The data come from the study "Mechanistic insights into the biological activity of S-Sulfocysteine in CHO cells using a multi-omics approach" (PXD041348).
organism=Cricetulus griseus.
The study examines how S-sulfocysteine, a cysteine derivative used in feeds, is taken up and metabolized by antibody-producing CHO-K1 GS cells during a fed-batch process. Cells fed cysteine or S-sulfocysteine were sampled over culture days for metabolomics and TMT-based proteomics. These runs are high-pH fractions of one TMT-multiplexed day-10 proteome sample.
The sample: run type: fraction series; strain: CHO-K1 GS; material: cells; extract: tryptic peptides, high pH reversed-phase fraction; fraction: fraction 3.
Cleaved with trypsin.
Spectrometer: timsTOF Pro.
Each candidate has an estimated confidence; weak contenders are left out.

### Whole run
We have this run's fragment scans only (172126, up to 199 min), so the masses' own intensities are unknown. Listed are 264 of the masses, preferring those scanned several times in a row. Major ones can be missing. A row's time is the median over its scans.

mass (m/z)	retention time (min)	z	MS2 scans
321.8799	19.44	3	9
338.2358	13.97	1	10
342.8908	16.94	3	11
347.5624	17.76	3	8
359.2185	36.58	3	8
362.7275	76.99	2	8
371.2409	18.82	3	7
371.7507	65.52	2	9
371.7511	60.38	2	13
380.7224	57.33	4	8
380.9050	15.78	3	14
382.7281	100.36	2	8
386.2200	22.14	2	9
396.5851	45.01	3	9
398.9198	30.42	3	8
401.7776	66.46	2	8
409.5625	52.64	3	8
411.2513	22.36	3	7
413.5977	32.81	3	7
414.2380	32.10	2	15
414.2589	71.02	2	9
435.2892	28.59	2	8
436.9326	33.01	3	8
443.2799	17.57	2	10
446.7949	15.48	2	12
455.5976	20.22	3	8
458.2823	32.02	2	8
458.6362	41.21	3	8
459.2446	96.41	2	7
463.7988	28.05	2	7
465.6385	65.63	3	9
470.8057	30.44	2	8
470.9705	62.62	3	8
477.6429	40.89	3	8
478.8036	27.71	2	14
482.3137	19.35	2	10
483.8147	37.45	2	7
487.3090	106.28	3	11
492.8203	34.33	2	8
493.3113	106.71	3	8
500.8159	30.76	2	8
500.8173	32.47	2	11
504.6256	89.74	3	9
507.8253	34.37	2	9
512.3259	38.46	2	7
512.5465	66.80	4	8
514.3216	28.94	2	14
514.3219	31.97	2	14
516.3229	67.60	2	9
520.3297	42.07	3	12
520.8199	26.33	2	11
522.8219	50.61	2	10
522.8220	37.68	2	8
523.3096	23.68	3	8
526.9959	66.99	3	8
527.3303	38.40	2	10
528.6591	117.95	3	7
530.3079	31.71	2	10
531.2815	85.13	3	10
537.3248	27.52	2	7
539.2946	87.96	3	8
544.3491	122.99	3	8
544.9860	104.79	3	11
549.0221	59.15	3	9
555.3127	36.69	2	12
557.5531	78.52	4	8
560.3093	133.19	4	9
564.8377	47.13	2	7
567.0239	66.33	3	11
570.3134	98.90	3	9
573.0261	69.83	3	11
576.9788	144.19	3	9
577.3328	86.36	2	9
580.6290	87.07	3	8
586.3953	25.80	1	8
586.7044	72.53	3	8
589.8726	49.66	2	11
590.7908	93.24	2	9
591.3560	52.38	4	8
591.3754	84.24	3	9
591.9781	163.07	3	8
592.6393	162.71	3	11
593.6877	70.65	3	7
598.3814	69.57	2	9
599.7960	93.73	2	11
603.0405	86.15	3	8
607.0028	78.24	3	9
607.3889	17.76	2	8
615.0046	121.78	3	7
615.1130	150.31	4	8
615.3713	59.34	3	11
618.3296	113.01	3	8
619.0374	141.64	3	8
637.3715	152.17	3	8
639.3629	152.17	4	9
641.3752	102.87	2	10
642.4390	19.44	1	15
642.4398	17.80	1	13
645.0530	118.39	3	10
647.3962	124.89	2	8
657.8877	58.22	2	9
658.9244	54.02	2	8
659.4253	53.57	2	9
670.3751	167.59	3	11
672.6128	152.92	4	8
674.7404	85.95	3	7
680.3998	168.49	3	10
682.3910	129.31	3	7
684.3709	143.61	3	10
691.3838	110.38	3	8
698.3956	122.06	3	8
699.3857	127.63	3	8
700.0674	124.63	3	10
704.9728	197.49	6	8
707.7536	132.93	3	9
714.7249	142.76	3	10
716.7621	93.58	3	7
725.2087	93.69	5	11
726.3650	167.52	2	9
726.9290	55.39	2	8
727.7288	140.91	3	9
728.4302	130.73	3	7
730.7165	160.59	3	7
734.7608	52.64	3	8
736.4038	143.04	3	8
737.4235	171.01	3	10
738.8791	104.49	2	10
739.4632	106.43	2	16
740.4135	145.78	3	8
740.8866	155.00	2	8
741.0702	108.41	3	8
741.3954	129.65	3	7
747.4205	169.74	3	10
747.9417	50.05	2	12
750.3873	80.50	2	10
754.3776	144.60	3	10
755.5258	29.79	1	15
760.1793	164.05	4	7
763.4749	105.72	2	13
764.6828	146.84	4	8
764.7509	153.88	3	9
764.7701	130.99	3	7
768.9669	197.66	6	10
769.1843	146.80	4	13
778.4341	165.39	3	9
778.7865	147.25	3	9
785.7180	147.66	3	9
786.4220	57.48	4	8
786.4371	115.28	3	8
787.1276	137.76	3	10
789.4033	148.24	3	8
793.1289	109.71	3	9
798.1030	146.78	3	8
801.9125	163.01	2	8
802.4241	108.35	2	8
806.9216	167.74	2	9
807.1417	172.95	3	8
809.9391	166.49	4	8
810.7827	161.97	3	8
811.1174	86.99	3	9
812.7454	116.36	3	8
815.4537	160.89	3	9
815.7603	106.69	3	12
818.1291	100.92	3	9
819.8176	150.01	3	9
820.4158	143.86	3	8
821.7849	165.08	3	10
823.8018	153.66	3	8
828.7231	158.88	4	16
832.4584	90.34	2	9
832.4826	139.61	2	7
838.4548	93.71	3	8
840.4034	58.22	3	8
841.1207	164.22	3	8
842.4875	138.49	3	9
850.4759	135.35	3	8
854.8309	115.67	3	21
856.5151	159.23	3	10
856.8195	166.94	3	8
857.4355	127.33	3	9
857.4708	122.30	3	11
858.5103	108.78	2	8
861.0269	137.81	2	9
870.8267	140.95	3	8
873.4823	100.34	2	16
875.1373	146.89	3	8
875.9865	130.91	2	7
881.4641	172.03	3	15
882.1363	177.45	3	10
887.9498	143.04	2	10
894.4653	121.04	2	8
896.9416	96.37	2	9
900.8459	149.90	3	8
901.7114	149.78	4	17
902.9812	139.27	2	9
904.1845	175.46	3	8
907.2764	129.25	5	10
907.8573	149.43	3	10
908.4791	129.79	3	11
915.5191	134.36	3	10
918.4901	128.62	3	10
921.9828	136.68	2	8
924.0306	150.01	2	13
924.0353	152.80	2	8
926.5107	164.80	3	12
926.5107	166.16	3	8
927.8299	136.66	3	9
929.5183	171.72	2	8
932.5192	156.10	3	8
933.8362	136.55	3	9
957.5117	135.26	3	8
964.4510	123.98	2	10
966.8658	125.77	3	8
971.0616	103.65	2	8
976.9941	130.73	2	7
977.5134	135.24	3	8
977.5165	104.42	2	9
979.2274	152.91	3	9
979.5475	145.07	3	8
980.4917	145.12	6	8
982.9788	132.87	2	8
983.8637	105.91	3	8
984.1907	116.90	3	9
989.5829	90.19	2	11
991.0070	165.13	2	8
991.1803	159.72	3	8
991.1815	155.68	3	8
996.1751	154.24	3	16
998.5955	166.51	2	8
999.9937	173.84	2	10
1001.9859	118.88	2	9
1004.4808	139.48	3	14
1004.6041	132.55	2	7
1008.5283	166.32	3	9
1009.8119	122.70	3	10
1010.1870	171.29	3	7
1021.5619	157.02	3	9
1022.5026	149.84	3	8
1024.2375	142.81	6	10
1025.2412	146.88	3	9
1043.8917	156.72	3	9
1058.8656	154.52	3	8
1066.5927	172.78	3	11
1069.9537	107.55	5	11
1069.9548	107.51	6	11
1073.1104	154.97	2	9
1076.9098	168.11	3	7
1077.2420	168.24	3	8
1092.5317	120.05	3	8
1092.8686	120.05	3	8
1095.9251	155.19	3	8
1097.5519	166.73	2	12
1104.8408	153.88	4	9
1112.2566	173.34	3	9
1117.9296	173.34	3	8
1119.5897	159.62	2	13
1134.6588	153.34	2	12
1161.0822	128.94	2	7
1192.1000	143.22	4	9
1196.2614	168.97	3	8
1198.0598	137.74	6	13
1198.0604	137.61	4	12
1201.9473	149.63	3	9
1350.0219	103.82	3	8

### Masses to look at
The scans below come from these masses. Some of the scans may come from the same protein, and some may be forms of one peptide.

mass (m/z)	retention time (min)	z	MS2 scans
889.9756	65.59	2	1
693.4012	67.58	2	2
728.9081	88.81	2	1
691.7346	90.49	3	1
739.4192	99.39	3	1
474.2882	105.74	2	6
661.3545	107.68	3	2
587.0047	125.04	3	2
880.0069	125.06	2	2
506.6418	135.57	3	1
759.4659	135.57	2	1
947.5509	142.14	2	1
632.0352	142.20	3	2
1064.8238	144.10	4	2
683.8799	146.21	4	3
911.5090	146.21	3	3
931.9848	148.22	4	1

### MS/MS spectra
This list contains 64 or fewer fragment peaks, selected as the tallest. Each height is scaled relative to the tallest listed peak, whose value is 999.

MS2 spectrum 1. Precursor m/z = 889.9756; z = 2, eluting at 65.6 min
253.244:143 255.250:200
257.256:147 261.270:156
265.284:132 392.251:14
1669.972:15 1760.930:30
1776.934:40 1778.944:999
Peaks accounted for:
| m/z | ion |
|---|---|
| 392.251 | b1 +[+304.2071]-S |
| 1778.944 | p |
Best match: [+304.2071]-SSSMTAEATASK[+304.2071], probability 60%

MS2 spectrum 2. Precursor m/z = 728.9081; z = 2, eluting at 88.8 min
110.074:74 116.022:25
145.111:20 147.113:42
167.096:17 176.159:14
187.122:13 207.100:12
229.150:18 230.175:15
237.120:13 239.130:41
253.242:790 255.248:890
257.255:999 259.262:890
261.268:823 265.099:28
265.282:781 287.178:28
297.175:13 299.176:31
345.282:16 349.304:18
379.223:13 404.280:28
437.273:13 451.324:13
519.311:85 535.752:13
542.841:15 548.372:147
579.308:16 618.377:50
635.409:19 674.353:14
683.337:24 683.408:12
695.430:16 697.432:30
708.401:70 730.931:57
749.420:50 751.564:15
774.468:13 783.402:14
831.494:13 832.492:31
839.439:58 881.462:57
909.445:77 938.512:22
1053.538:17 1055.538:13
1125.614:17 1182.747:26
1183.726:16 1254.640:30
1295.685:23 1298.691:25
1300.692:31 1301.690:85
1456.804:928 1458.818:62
Peaks accounted for:
| m/z | ion |
|---|---|
| 451.324 | y1 +K[+304.2071] |
| 548.372 | y2 +P |
| 708.401 | y3 +C[+57.0215] |
| 839.439 | y4 +M |
| 938.512 | y5 +V |
| 1053.538 | y6 +D |
| 404.280 | b1 +[+304.2071]-V |
| 519.311 | b2 +D |
| 618.377 | b3 +V |
| 749.420 | b4 +M |
| 909.445 | b5 +C[+57.0215] |
| 1456.804 | p |
Best match: [+304.2071]-VDVMC[+57.0215]PK[+304.2071], probability 90%

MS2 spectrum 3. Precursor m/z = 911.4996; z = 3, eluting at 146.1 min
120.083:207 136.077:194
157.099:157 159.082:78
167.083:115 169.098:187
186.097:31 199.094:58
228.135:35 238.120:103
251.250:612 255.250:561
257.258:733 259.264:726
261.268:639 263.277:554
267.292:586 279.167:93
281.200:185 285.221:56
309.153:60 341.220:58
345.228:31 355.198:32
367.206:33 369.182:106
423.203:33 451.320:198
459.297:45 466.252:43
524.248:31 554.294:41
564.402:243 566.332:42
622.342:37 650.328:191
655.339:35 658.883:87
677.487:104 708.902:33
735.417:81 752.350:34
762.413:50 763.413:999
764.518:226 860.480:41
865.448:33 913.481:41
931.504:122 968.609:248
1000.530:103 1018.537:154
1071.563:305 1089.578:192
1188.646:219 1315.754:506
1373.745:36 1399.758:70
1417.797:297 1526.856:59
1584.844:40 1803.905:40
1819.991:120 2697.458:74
Peaks accounted for:
| m/z | ion |
|---|---|
| 451.320 | y1 +K[+304.2071] |
| 564.402 | y2 +L |
| 677.487 | y3 +L |
| 764.518 | y4 +S |
| 968.609 | y6 +GF |
| 566.332 | y7^2 +Y |
| 1315.754 | y9 +PS |
| 708.902 | y10^2 +T |
| 650.328 | b3 +[+304.2071]-ESE |
| 763.413 | b4 +I |
| 931.504 | b6 +PA |
| 1018.537 | b7 +S |
| 1089.578 | b8 +A |
| 1188.646 | b9 +V |
| 1526.856 | y11-18 |
| 1000.530 | b7-18 |
| 1071.563 | b8-18 |
| 1803.905 | b15-18 |
| 622.342 | a3 |
| 735.417 | a4 |
| 554.294 | int PASAVQ |
| 120.083 | immonium F |
| 136.077 | immonium Y |
Best match: [+304.2071]-ESEIPASAVQTPSYGFSLLK[+304.2071], probability 99%

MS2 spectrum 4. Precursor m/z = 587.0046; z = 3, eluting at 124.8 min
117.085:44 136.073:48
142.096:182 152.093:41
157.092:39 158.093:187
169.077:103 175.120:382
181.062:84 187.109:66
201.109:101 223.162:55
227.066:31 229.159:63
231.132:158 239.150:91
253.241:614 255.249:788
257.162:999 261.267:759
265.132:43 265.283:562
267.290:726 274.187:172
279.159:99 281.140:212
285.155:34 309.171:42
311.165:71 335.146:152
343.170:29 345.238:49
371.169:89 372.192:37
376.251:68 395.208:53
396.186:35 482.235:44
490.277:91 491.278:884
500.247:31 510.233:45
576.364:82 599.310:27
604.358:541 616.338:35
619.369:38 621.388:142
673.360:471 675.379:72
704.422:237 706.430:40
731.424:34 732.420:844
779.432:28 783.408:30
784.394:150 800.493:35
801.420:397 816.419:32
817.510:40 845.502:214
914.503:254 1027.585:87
Peaks accounted for:
| m/z | ion |
|---|---|
| 175.120 | y1 +R |
| 274.187 | y2 +V |
| 616.338 | y5 +VQD |
| 673.360 | y6 +G |
| 801.420 | y7 +Q |
| 914.503 | y8 +L |
| 1027.585 | y9 +L |
| 376.251 | b1 +[+304.2071]-A |
| 491.278 | b2 +D |
| 604.358 | b3 +L |
| 732.420 | b4 +Q |
| 845.502 | b5 +L |
| 158.093 | y1-17 |
| 257.162 | y2-17 |
| 500.247 | y4-17 |
| 599.310 | y5-17 |
| 783.408 | y7-18 |
| 784.394 | y7-17 |
| 576.364 | a3 |
| 704.422 | a4 |
| 817.510 | a5 |
| 285.155 | int QGV |
Best match: [+304.2071]-ADLQLLQGVQDVR, probability 99%

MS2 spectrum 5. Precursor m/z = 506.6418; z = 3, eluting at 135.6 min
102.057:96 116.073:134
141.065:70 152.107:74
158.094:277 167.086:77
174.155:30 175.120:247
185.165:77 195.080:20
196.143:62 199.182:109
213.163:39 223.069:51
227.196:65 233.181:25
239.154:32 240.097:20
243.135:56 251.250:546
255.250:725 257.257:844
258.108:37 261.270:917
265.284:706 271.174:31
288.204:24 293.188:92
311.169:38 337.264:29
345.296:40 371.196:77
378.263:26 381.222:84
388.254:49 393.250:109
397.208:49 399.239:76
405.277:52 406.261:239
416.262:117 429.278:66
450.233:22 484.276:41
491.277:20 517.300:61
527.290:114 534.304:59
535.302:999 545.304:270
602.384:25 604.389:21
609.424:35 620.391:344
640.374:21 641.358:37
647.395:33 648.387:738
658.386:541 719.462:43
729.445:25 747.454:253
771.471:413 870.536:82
Peaks accounted for:
| m/z | ion |
|---|---|
| 175.120 | y1 +R |
| 288.204 | y2 +I |
| 416.262 | y3 +Q |
| 545.304 | y4 +E |
| 658.386 | y5 +L |
| 771.471 | y6 +L |
| 870.536 | y7 +V |
| 406.261 | b1 +[+304.2071]-T |
| 535.302 | b2 +E |
| 648.387 | b3 +L |
| 747.454 | b4 +V |
| 158.094 | y1-17 |
| 271.174 | y2-17 |
| 399.239 | y3-17 |
| 527.290 | y4-18 |
| 640.374 | y5-18 |
| 641.358 | y5-17 |
| 517.300 | b2-18 |
| 729.445 | b4-18 |
| 378.263 | a1 |
| 620.391 | a3 |
| 719.462 | a4 |
| 240.097 | int EQ-18 |
| 243.135 | int EL |
| 258.108 | int EQ |
| 484.276 | int LLEQ |
Best match: [+304.2071]-TELVLLEQIR, probability 99%

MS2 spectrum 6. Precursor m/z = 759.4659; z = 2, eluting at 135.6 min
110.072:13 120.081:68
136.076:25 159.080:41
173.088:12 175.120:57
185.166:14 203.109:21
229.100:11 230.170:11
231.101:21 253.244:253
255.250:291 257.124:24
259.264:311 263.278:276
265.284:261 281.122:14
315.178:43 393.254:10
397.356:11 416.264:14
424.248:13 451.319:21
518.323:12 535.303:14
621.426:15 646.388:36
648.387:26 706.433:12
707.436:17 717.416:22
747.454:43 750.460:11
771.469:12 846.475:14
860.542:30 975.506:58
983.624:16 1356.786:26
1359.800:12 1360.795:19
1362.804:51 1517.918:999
The same neutral mass as scan 5, in a different charge state and at about the same time. The peaks in common include that scan's b2, b3, b4, y1, y3 and y6.
Peaks accounted for:
| m/z | ion |
|---|---|
| 175.120 | y1 +R |
| 416.264 | y3 +QI |
| 771.469 | y6 +LLE |
| 983.624 | y8 +LV |
| 535.303 | b2 +[+304.2071]-TE |
| 648.387 | b3 +L |
| 747.454 | b4 +V |
| 860.542 | b5 +L |
| 750.460 | p-18^2 |
| 1517.918 | p |
Best match: [+304.2071]-TELVLLEQIR, probability 90%
Probable second peptide in the scan: [+304.2071]-NVQAEEMVEFSSGLK[+304.2071]/3 at m/z 759.41, with y1 451.319, b2 518.323, y3 621.426, b3 646.388, b4 717.416, b6 975.506

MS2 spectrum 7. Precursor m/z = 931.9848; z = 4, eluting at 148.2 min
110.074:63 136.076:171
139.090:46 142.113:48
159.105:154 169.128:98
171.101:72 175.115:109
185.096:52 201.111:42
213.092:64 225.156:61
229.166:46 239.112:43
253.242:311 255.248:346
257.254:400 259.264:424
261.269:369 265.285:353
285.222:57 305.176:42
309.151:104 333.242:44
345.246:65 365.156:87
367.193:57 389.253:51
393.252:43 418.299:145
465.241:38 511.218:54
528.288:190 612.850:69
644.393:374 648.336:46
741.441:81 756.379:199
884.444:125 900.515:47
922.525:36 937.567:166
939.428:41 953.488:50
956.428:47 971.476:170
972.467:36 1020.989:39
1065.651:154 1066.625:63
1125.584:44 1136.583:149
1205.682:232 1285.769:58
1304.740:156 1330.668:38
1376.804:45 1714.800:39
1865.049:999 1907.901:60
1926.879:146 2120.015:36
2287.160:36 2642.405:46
Peaks accounted for:
| m/z | ion |
|---|---|
| 528.288 | y6 |
| 756.379 | y8 +PM |
| 884.444 | y10 +GA |
| 971.476 | y11 +S |
| 1714.800 | y18 |
| 1926.879 | y20 +PD |
| 1330.668 | y27^2 |
| 418.299 | b1 +[+304.2071]-I |
| 644.393 | b3 +PE |
| 741.441 | b4 +P |
| 937.567 | b6 +PV |
| 1205.682 | b9-18 |
| 1304.740 | b10-18 |
| 648.336 | int PEPPVQ |
| 136.076 | immonium Y |
Best match: [+304.2071]-IPEPPVQASVYTVIPDSQTQEGLSGAPMPGAAGR, probability 90%

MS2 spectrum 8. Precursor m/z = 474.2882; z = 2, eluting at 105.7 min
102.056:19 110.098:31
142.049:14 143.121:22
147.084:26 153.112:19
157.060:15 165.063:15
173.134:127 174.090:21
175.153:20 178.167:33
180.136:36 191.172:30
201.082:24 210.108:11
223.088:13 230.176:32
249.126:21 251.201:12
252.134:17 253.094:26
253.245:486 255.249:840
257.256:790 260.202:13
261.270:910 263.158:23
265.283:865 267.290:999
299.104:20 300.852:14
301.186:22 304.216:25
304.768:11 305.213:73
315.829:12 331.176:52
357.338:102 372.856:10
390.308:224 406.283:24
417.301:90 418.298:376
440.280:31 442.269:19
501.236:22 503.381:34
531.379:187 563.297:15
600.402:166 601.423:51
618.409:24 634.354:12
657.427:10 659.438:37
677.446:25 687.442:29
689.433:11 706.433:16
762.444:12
Peaks accounted for: none made
Best match: unknown

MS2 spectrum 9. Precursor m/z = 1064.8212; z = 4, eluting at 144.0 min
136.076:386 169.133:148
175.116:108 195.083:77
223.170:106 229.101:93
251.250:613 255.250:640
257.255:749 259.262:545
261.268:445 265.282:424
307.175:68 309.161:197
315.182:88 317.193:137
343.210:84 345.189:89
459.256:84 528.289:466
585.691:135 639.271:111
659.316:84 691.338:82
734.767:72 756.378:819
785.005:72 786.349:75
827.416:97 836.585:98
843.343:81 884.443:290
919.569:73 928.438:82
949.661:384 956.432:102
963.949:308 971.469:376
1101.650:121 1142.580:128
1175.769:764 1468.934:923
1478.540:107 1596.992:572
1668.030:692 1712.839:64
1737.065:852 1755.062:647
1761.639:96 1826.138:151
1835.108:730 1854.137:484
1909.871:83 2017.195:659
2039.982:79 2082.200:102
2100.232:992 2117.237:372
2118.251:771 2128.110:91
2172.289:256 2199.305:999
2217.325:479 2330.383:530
Relative to scan 7, this peptide measures about 531.35 Da heavier. The peaks in common include scan 7's y6, y8, y10 and y11. Moved by the same mass: that scan's b1 to 949.661 (b3 here), b6 to 1468.934 (b8 here).
Peaks accounted for:
| m/z | ion |
|---|---|
| 175.116 | y1 +R |
| 528.289 | y6 |
| 756.378 | y8 +PM |
| 827.416 | y9 +A |
| 884.443 | y10 +G |
| 971.469 | y11 +S |
| 963.949 | y20^2 |
| 2039.982 | y21 +I |
| 836.585 | b2 +[+304.2071]-VK[+304.2071] |
| 949.661 | b3 +I |
| 1175.769 | b5 +PE |
| 1468.934 | b8 +PPV |
| 1596.992 | b9 +Q |
| 1668.030 | b10 +A |
| 1755.062 | b11 +S |
| 1854.137 | b12 +V |
| 2017.195 | b13 +Y |
| 2118.251 | b14 +T |
| 2217.325 | b15 +V |
| 2330.383 | b16 +I |
| 691.338 | y15-17^2 |
| 1909.871 | y20-17 |
| 1737.065 | b11-18 |
| 2100.232 | b14-18 |
| 2199.305 | b15-18 |
| 1826.138 | a12 |
| 229.101 | int PM |
| 136.076 | immonium Y |
Best match: [+304.2071]-VK[+304.2071]IPEPPVQASVYTVIPDSQTQEGLSGAPMPGAAGR, probability 99%

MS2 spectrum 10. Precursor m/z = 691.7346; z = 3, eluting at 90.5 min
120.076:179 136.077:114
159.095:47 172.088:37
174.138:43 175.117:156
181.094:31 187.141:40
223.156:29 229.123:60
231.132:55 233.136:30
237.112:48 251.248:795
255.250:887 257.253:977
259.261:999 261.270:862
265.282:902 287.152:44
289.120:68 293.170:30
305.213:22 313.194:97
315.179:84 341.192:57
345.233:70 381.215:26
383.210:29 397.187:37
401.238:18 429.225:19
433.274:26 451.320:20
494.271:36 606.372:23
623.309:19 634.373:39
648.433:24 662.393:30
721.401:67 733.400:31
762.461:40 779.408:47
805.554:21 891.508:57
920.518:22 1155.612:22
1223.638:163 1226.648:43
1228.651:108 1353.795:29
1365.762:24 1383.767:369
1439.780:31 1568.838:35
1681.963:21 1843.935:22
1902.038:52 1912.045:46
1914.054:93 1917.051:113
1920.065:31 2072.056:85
Peaks accounted for:
| m/z | ion |
|---|---|
| 175.117 | y1 +R |
| 805.554 | y4 +VVK[+304.2071] |
| 1568.838 | y11 |
| 1681.963 | y12 +L |
| 634.373 | b3 +[+304.2071]-SLE |
| 721.401 | b4 +S |
| 345.233 | y3-17^2 |
| 606.372 | a3 |
| 136.077 | immonium Y |
| 305.213 | intact tag |
Best match: [+304.2071]-SLESPTYADVVK[+304.2071]R, probability 70%

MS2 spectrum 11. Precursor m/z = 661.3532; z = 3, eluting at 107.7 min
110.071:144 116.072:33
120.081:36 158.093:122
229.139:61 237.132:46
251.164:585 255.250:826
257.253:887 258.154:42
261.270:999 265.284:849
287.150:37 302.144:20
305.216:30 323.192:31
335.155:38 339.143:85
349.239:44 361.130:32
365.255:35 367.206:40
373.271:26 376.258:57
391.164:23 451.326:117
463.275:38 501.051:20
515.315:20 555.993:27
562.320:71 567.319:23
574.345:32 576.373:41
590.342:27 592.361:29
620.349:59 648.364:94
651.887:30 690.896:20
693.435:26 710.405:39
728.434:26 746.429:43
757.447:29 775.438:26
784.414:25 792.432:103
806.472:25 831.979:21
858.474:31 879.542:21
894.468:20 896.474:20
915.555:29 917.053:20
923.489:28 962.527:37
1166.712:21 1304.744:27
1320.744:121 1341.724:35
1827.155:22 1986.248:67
Peaks accounted for:
| m/z | ion |
|---|---|
| 648.364 | y6 |
| 962.527 | y9 +SQV |
| 376.258 | b1 +[+304.2071]-A |
| 463.275 | b2 +S |
| 576.373 | b3 +L |
| 792.432 | b5 +TD |
| 923.489 | b6 +M |
| 158.093 | y1-17 |
| 258.154 | y2-18 |
| 858.474 | y8-17 |
| 305.216 | intact tag |
Best match: [+304.2071]-ASLTDMPSQVSVVSTR, probability 90%

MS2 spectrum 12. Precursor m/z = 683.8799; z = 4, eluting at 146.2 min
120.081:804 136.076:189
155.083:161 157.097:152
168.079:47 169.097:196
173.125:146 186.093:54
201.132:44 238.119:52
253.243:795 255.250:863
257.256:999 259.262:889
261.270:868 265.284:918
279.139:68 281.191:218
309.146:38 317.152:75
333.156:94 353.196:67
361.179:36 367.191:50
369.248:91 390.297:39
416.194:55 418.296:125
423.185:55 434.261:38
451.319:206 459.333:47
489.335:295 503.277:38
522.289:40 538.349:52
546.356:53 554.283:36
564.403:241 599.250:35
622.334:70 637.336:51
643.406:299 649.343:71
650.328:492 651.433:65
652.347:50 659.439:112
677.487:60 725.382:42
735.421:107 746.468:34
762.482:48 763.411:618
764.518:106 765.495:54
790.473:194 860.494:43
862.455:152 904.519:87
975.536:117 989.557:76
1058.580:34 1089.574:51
Same neutral mass as scan 3, in a different charge state and at about the same time. The peaks in common include that scan's b3, b4, b8, y1, y2, y3 and y4.
Peaks accounted for:
| m/z | ion |
|---|---|
| 451.319 | y1 +K[+304.2071] |
| 564.403 | y2 +L |
| 677.487 | y3 +L |
| 764.518 | y4 +S |
| 434.261 | b1 +[+304.2071]-E |
| 650.328 | b3 +SE |
| 763.411 | b4 +I |
| 1089.574 | b8 |
| 503.277 | b2-18 |
| 622.334 | a3 |
| 735.421 | a4 |
| 120.081 | immonium F |
| 136.076 | immonium Y |
Best match: [+304.2071]-ESEIPASAVQTPSYGFSLLK[+304.2071], probability 90%

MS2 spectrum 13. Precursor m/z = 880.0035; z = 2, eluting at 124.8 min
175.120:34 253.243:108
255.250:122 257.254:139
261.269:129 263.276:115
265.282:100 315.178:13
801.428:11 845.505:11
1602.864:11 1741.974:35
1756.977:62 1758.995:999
The same neutral mass as scan 4, in a different charge state and at about the same time. The peaks in common include that scan's b5, y1 and y7.
Peaks accounted for:
| m/z | ion |
|---|---|
| 175.120 | y1 +R |
| 801.428 | y7 |
| 845.505 | b5 |
| 1758.995 | p |
Best match: [+304.2071]-ADLQLLQGVQDVR, probability 90%

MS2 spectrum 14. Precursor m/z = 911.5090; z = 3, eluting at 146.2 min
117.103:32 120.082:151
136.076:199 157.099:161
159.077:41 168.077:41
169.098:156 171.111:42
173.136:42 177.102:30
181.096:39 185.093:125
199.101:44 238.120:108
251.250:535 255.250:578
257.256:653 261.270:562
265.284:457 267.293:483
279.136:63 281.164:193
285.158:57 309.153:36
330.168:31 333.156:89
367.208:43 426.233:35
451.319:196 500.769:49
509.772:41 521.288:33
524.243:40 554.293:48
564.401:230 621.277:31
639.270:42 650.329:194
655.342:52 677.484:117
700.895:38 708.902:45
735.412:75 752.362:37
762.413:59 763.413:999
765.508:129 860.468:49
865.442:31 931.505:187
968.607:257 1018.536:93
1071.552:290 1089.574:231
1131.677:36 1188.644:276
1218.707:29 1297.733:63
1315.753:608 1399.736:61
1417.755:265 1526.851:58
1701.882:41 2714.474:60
Same neutral mass as scan 12, in a different charge state and at about the same time. Shared peaks include that scan's b3, b4, b8, y1, y2 and y3.
Peaks accounted for:
| m/z | ion |
|---|---|
| 451.319 | y1 +K[+304.2071] |
| 564.401 | y2 +L |
| 677.484 | y3 +L |
| 968.607 | y6 +GFS |
| 1131.677 | y7 +Y |
| 1218.707 | y8 +S |
| 1315.753 | y9 +P |
| 708.902 | y10^2 +T |
| 521.288 | b2 +[+304.2071]-ES |
| 650.329 | b3 +E |
| 763.413 | b4 +I |
| 860.468 | b5 +P |
| 931.505 | b6 +A |
| 1018.536 | b7 +S |
| 1089.574 | b8 +A |
| 1188.644 | b9 +V |
| 1417.755 | b11 +QT |
| 1297.733 | y9-18 |
| 1526.851 | y11-18 |
| 1071.552 | b8-18 |
| 1399.736 | b11-18 |
| 159.077 | int AS |
| 169.098 | int PA |
| 171.111 | int AV |
| 185.093 | int PS |
| 330.168 | int SEI |
| 426.233 | int VQTP |
| 554.293 | int PASAVQ |
| 120.082 | immonium F |
| 136.076 | immonium Y |
Best match: [+304.2071]-ESEIPASAVQTPSYGFSLLK[+304.2071], probability 99%

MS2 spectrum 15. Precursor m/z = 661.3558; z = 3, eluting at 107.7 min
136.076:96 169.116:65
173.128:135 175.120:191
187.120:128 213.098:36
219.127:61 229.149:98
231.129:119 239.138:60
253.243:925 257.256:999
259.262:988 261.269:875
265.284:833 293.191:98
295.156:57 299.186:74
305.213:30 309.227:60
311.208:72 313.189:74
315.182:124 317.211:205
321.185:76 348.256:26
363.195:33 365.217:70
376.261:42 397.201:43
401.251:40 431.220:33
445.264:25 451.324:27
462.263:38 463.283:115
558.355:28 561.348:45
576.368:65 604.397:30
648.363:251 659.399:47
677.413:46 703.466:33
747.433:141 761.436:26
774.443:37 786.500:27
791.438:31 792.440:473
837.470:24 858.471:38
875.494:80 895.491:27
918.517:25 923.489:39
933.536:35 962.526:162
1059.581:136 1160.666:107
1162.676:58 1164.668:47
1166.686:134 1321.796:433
Same precursor as scan 11 and at about the same time. The peaks in common include that scan's b2, b3, b5, b6, y6 and y9.
Peaks accounted for:
| m/z | ion |
|---|---|
| 175.120 | y1 +R |
| 363.195 | y3 +ST |
| 462.263 | y4 +V |
| 648.363 | y6 +SV |
| 747.433 | y7 +V |
| 875.494 | y8 +Q |
| 962.526 | y9 +S |
| 1059.581 | y10 +P |
| 463.283 | b2 +[+304.2071]-AS |
| 576.368 | b3 +L |
| 677.413 | b4 +T |
| 792.440 | b5 +D |
| 923.489 | b6 +M |
| 365.217 | y7-18^2 |
| 858.471 | y8-17 |
| 558.355 | b3-18 |
| 659.399 | b4-18 |
| 774.443 | b5-18 |
| 348.256 | a1 |
| 895.491 | a6 |
| 305.213 | intact tag |
Best match: [+304.2071]-ASLTDMPSQVSVVSTR, probability 99%

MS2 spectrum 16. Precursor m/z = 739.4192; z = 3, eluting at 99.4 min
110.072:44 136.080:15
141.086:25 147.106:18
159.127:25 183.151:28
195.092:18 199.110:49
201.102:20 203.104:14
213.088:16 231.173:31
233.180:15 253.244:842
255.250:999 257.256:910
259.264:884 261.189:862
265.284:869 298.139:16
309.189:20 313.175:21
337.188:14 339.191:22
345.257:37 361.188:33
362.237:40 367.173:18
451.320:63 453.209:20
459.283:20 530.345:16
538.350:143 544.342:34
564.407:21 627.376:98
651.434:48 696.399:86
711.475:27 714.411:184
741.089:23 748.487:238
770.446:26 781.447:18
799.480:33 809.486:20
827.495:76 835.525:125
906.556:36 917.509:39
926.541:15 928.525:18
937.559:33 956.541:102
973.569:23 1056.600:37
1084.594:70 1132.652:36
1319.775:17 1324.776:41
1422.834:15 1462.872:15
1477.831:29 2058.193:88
Peaks accounted for:
| m/z | ion |
|---|---|
| 451.320 | y1 +K[+304.2071] |
| 538.350 | y2 +S |
| 651.434 | y3 +I |
| 748.487 | y4 +P |
| 835.525 | y5 +S |
| 906.556 | y6 +A |
| 1132.652 | y8 +PE |
| 362.237 | b1 +[+304.2071]-G |
| 459.283 | b2 +P |
| 627.376 | b4 +PA |
| 714.411 | b5 +S |
| 827.495 | b6 +L |
| 956.541 | b7 +E |
| 1084.594 | b8 +Q |
| 696.399 | b5-18 |
| 809.486 | b6-18 |
| 1056.600 | a8 |
Best match: [+304.2071]-GPPASLEQPEASPISK[+304.2071], probability 99%

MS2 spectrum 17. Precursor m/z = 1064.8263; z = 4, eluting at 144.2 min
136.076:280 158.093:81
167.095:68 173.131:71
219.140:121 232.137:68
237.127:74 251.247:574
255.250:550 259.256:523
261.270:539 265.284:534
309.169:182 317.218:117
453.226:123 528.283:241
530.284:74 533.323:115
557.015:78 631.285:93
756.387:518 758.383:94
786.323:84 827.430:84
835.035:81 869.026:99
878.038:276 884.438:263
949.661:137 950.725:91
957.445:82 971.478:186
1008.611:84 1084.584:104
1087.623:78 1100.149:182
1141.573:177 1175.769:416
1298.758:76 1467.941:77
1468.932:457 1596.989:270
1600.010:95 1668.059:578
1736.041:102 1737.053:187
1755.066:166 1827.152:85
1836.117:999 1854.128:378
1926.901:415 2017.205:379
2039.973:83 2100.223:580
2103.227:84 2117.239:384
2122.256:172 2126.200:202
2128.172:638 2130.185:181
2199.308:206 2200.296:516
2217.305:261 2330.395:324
The same precursor as scan 9 and at about the same time. Recurring here: scan 9's b15, b16, y6, y8, y9, y10, y11 and y21.
Peaks accounted for:
| m/z | ion |
|---|---|
| 232.137 | y2 +GR |
| 528.283 | y6 |
| 756.387 | y8 +PM |
| 827.430 | y9 +A |
| 884.438 | y10 +G |
| 971.478 | y11 +S |
| 1141.573 | y13 +GL |
| 1926.901 | y20 |
| 2039.973 | y21 +I |
| 949.661 | b3 +[+304.2071]-VK[+304.2071]I |
| 1175.769 | b5 +PE |
| 1468.932 | b8 +PPV |
| 1596.989 | b9 +Q |
| 1668.059 | b10 +A |
| 1755.066 | b11 +S |
| 878.038 | b11^2 |
| 1854.128 | b12 +V |
| 2017.205 | b13 +Y |
| 2217.305 | b15 +TV |
| 2330.395 | b16 +I |
| 158.093 | y1-17 |
| 1737.053 | b11-18 |
| 869.026 | b11-18^2 |
| 1836.117 | b12-18 |
| 2100.223 | b14-18 |
| 2199.308 | b15-18 |
| 2200.296 | b15-17 |
| 1100.149 | b15-18^2 |
| 136.076 | immonium Y |
Best match: [+304.2071]-VK[+304.2071]IPEPPVQASVYTVIPDSQTQEGLSGAPMPGAAGR, probability 90%

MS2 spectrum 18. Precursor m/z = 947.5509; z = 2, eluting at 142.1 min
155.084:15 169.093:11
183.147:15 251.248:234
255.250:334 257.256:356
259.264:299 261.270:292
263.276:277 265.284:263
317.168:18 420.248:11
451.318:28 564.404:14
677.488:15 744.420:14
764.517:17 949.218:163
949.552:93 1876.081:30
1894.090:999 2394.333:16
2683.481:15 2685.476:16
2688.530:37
Peaks accounted for:
| m/z | ion |
|---|---|
| 451.318 | y1 +K[+304.2071] |
| 564.404 | y2 +L |
| 677.488 | y3 +L |
| 764.517 | y4 +S |
| 744.420 | b5 |
| 1894.090 | p |
Best match: [+304.2071]-DGPGLWEASLLK[+304.2071], probability 90%

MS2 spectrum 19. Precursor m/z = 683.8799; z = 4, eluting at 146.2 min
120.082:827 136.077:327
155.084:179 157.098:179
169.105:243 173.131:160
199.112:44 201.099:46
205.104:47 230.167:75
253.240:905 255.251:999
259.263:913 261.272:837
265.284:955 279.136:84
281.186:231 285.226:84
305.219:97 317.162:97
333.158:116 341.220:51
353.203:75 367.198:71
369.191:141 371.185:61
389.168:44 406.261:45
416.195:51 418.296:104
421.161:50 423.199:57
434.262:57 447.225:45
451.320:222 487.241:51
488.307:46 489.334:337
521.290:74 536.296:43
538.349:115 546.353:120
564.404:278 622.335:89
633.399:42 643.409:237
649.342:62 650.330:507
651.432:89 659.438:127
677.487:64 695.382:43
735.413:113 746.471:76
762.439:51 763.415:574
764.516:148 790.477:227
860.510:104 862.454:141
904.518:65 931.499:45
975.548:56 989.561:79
The same precursor as scan 12 and at about the same time. Shared peaks include that scan's b1, b3, b4, y1, y2, y3 and y4.
Peaks accounted for:
| m/z | ion |
|---|---|
| 451.320 | y1 +K[+304.2071] |
| 564.404 | y2 +L |
| 677.487 | y3 +L |
| 764.516 | y4 +S |
| 434.262 | b1 +[+304.2071]-E |
| 521.290 | b2 +S |
| 650.330 | b3 +E |
| 763.415 | b4 +I |
| 931.499 | b6 +PA |
| 406.261 | a1 |
| 622.335 | a3 |
| 120.082 | immonium F |
| 136.077 | immonium Y |
Best match: [+304.2071]-ESEIPASAVQTPSYGFSLLK[+304.2071], probability 90%

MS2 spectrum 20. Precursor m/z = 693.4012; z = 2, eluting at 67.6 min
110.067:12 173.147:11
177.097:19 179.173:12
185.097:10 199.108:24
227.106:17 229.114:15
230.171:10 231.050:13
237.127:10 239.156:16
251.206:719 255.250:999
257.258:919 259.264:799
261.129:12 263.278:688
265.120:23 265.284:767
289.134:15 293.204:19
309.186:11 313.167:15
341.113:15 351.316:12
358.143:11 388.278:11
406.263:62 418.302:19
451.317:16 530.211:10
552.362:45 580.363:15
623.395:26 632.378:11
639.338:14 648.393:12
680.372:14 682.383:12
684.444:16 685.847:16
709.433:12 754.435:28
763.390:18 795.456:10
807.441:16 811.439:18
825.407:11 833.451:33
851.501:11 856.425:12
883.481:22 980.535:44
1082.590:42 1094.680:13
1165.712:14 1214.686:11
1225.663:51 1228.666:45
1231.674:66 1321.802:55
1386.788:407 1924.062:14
Peaks accounted for:
| m/z | ion |
|---|---|
| 451.317 | y1 +K[+304.2071] |
| 552.362 | y2 +T |
| 623.395 | y3 +A |
| 754.435 | y4 +M |
| 883.481 | y5 +E |
| 980.535 | y6 +P |
| 406.263 | b1 +[+304.2071]-T |
| 763.390 | b4 +PEM |
Best match: [+304.2071]-TPEMATK[+304.2071], probability 90%

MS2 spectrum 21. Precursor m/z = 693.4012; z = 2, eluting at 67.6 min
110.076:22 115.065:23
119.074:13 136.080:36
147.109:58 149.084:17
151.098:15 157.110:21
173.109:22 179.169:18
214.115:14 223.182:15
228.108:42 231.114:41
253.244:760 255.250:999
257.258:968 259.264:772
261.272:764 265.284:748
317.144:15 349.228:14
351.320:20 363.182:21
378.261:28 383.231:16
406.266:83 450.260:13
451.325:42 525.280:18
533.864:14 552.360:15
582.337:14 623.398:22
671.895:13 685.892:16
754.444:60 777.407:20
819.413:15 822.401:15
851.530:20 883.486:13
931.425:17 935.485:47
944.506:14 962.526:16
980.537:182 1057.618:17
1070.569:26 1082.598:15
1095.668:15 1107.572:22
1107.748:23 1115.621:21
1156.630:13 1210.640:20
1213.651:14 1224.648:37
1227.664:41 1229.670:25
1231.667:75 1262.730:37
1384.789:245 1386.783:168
The same precursor as scan 20 and at about the same time. Recurring here: that scan's b1, y1, y2, y3, y4, y5 and y6.
Peaks accounted for:
| m/z | ion |
|---|---|
| 451.325 | y1 +K[+304.2071] |
| 552.360 | y2 +T |
| 623.398 | y3 +A |
| 754.444 | y4 +M |
| 883.486 | y5 +E |
| 980.537 | y6 +P |
| 406.266 | b1 +[+304.2071]-T |
| 935.485 | b6 |
| 962.526 | y6-18 |
| 378.261 | a1 |
Best match: [+304.2071]-TPEMATK[+304.2071], probability 90%

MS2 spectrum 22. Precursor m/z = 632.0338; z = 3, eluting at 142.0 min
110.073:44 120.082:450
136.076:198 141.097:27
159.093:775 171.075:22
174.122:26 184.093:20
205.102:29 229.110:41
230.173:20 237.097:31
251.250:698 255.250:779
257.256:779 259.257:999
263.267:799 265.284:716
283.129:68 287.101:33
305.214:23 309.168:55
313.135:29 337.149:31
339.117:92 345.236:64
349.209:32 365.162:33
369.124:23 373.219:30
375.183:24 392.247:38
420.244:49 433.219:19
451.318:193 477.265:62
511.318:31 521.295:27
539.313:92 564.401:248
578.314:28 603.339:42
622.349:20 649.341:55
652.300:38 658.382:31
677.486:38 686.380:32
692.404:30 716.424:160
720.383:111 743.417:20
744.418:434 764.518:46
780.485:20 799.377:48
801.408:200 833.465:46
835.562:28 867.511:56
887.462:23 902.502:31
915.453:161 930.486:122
The same neutral mass as scan 18, in a different charge state and at about the same time. The peaks in common include that scan's b5, y1, y2, y3 and y4.
Peaks accounted for:
| m/z | ion |
|---|---|
| 451.318 | y1 +K[+304.2071] |
| 564.401 | y2 +L |
| 677.486 | y3 +L |
| 764.518 | y4 +S |
| 835.562 | y5 +A |
| 420.244 | b1 +[+304.2071]-D |
| 477.265 | b2 +G |
| 744.418 | b5 +PGL |
| 930.486 | b6 +W |
| 392.247 | a1 |
| 716.424 | a5 |
| 902.502 | a6 |
| 159.093 | immonium W |
| 305.214 | intact tag |
Best match: [+304.2071]-DGPGLWEASLLK[+304.2071], probability 99%

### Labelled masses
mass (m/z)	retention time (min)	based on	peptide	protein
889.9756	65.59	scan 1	[+304.2071]-SSSMTAEATASK[+304.2071] (uncertain)	Ahnak2, if the peptide is right
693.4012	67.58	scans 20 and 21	[+304.2071]-TPEMATK[+304.2071]	Ahnak2
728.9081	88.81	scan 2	[+304.2071]-VDVMC[+57.0215]PK[+304.2071]	Ahnak2
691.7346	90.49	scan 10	[+304.2071]-SLESPTYADVVK[+304.2071]R (uncertain)	Ahnak2, if the peptide is right
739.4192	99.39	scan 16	[+304.2071]-GPPASLEQPEASPISK[+304.2071]	Ahnak2
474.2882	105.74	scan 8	unassigned	-
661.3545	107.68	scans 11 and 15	[+304.2071]-ASLTDMPSQVSVVSTR	Ahnak2
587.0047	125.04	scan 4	[+304.2071]-ADLQLLQGVQDVR	Ahnak2
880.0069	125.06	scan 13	[+304.2071]-ADLQLLQGVQDVR	Ahnak2
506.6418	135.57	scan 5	[+304.2071]-TELVLLEQIR	Ahnak2
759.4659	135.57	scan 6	[+304.2071]-TELVLLEQIR	Ahnak2
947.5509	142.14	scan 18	[+304.2071]-DGPGLWEASLLK[+304.2071]	Ahnak2
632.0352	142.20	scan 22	[+304.2071]-DGPGLWEASLLK[+304.2071]	Ahnak2
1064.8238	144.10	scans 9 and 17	[+304.2071]-VK[+304.2071]IPEPPVQASVYTVIPDSQTQEGLSGAPMPGAAGR	Ahnak2
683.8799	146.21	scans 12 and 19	[+304.2071]-ESEIPASAVQTPSYGFSLLK[+304.2071]	Ahnak2
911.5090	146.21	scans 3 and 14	[+304.2071]-ESEIPASAVQTPSYGFSLLK[+304.2071]	Ahnak2
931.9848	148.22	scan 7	[+304.2071]-IPEPPVQASVYTVIPDSQTQEGLSGAPMPGAAGR	Ahnak2

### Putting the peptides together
- Scans 2, 3, 4, 5, 6, 7, 9, 11, 12, 13, 14, 15, 16, 17, 18, 19, 20, 21 and 22: 10 peptides of Protein AHNAK2 isoform X2 (Ahnak2, A0A9J7FZR3). These scans cover residues 5271-5277, 5552-5564, 5800-5815, 5868-5879, 5887-5902, 5943-5998, 6061-6067 and 6201-6210 of its 6223 residues. Scans 1 and 10 may belong here too.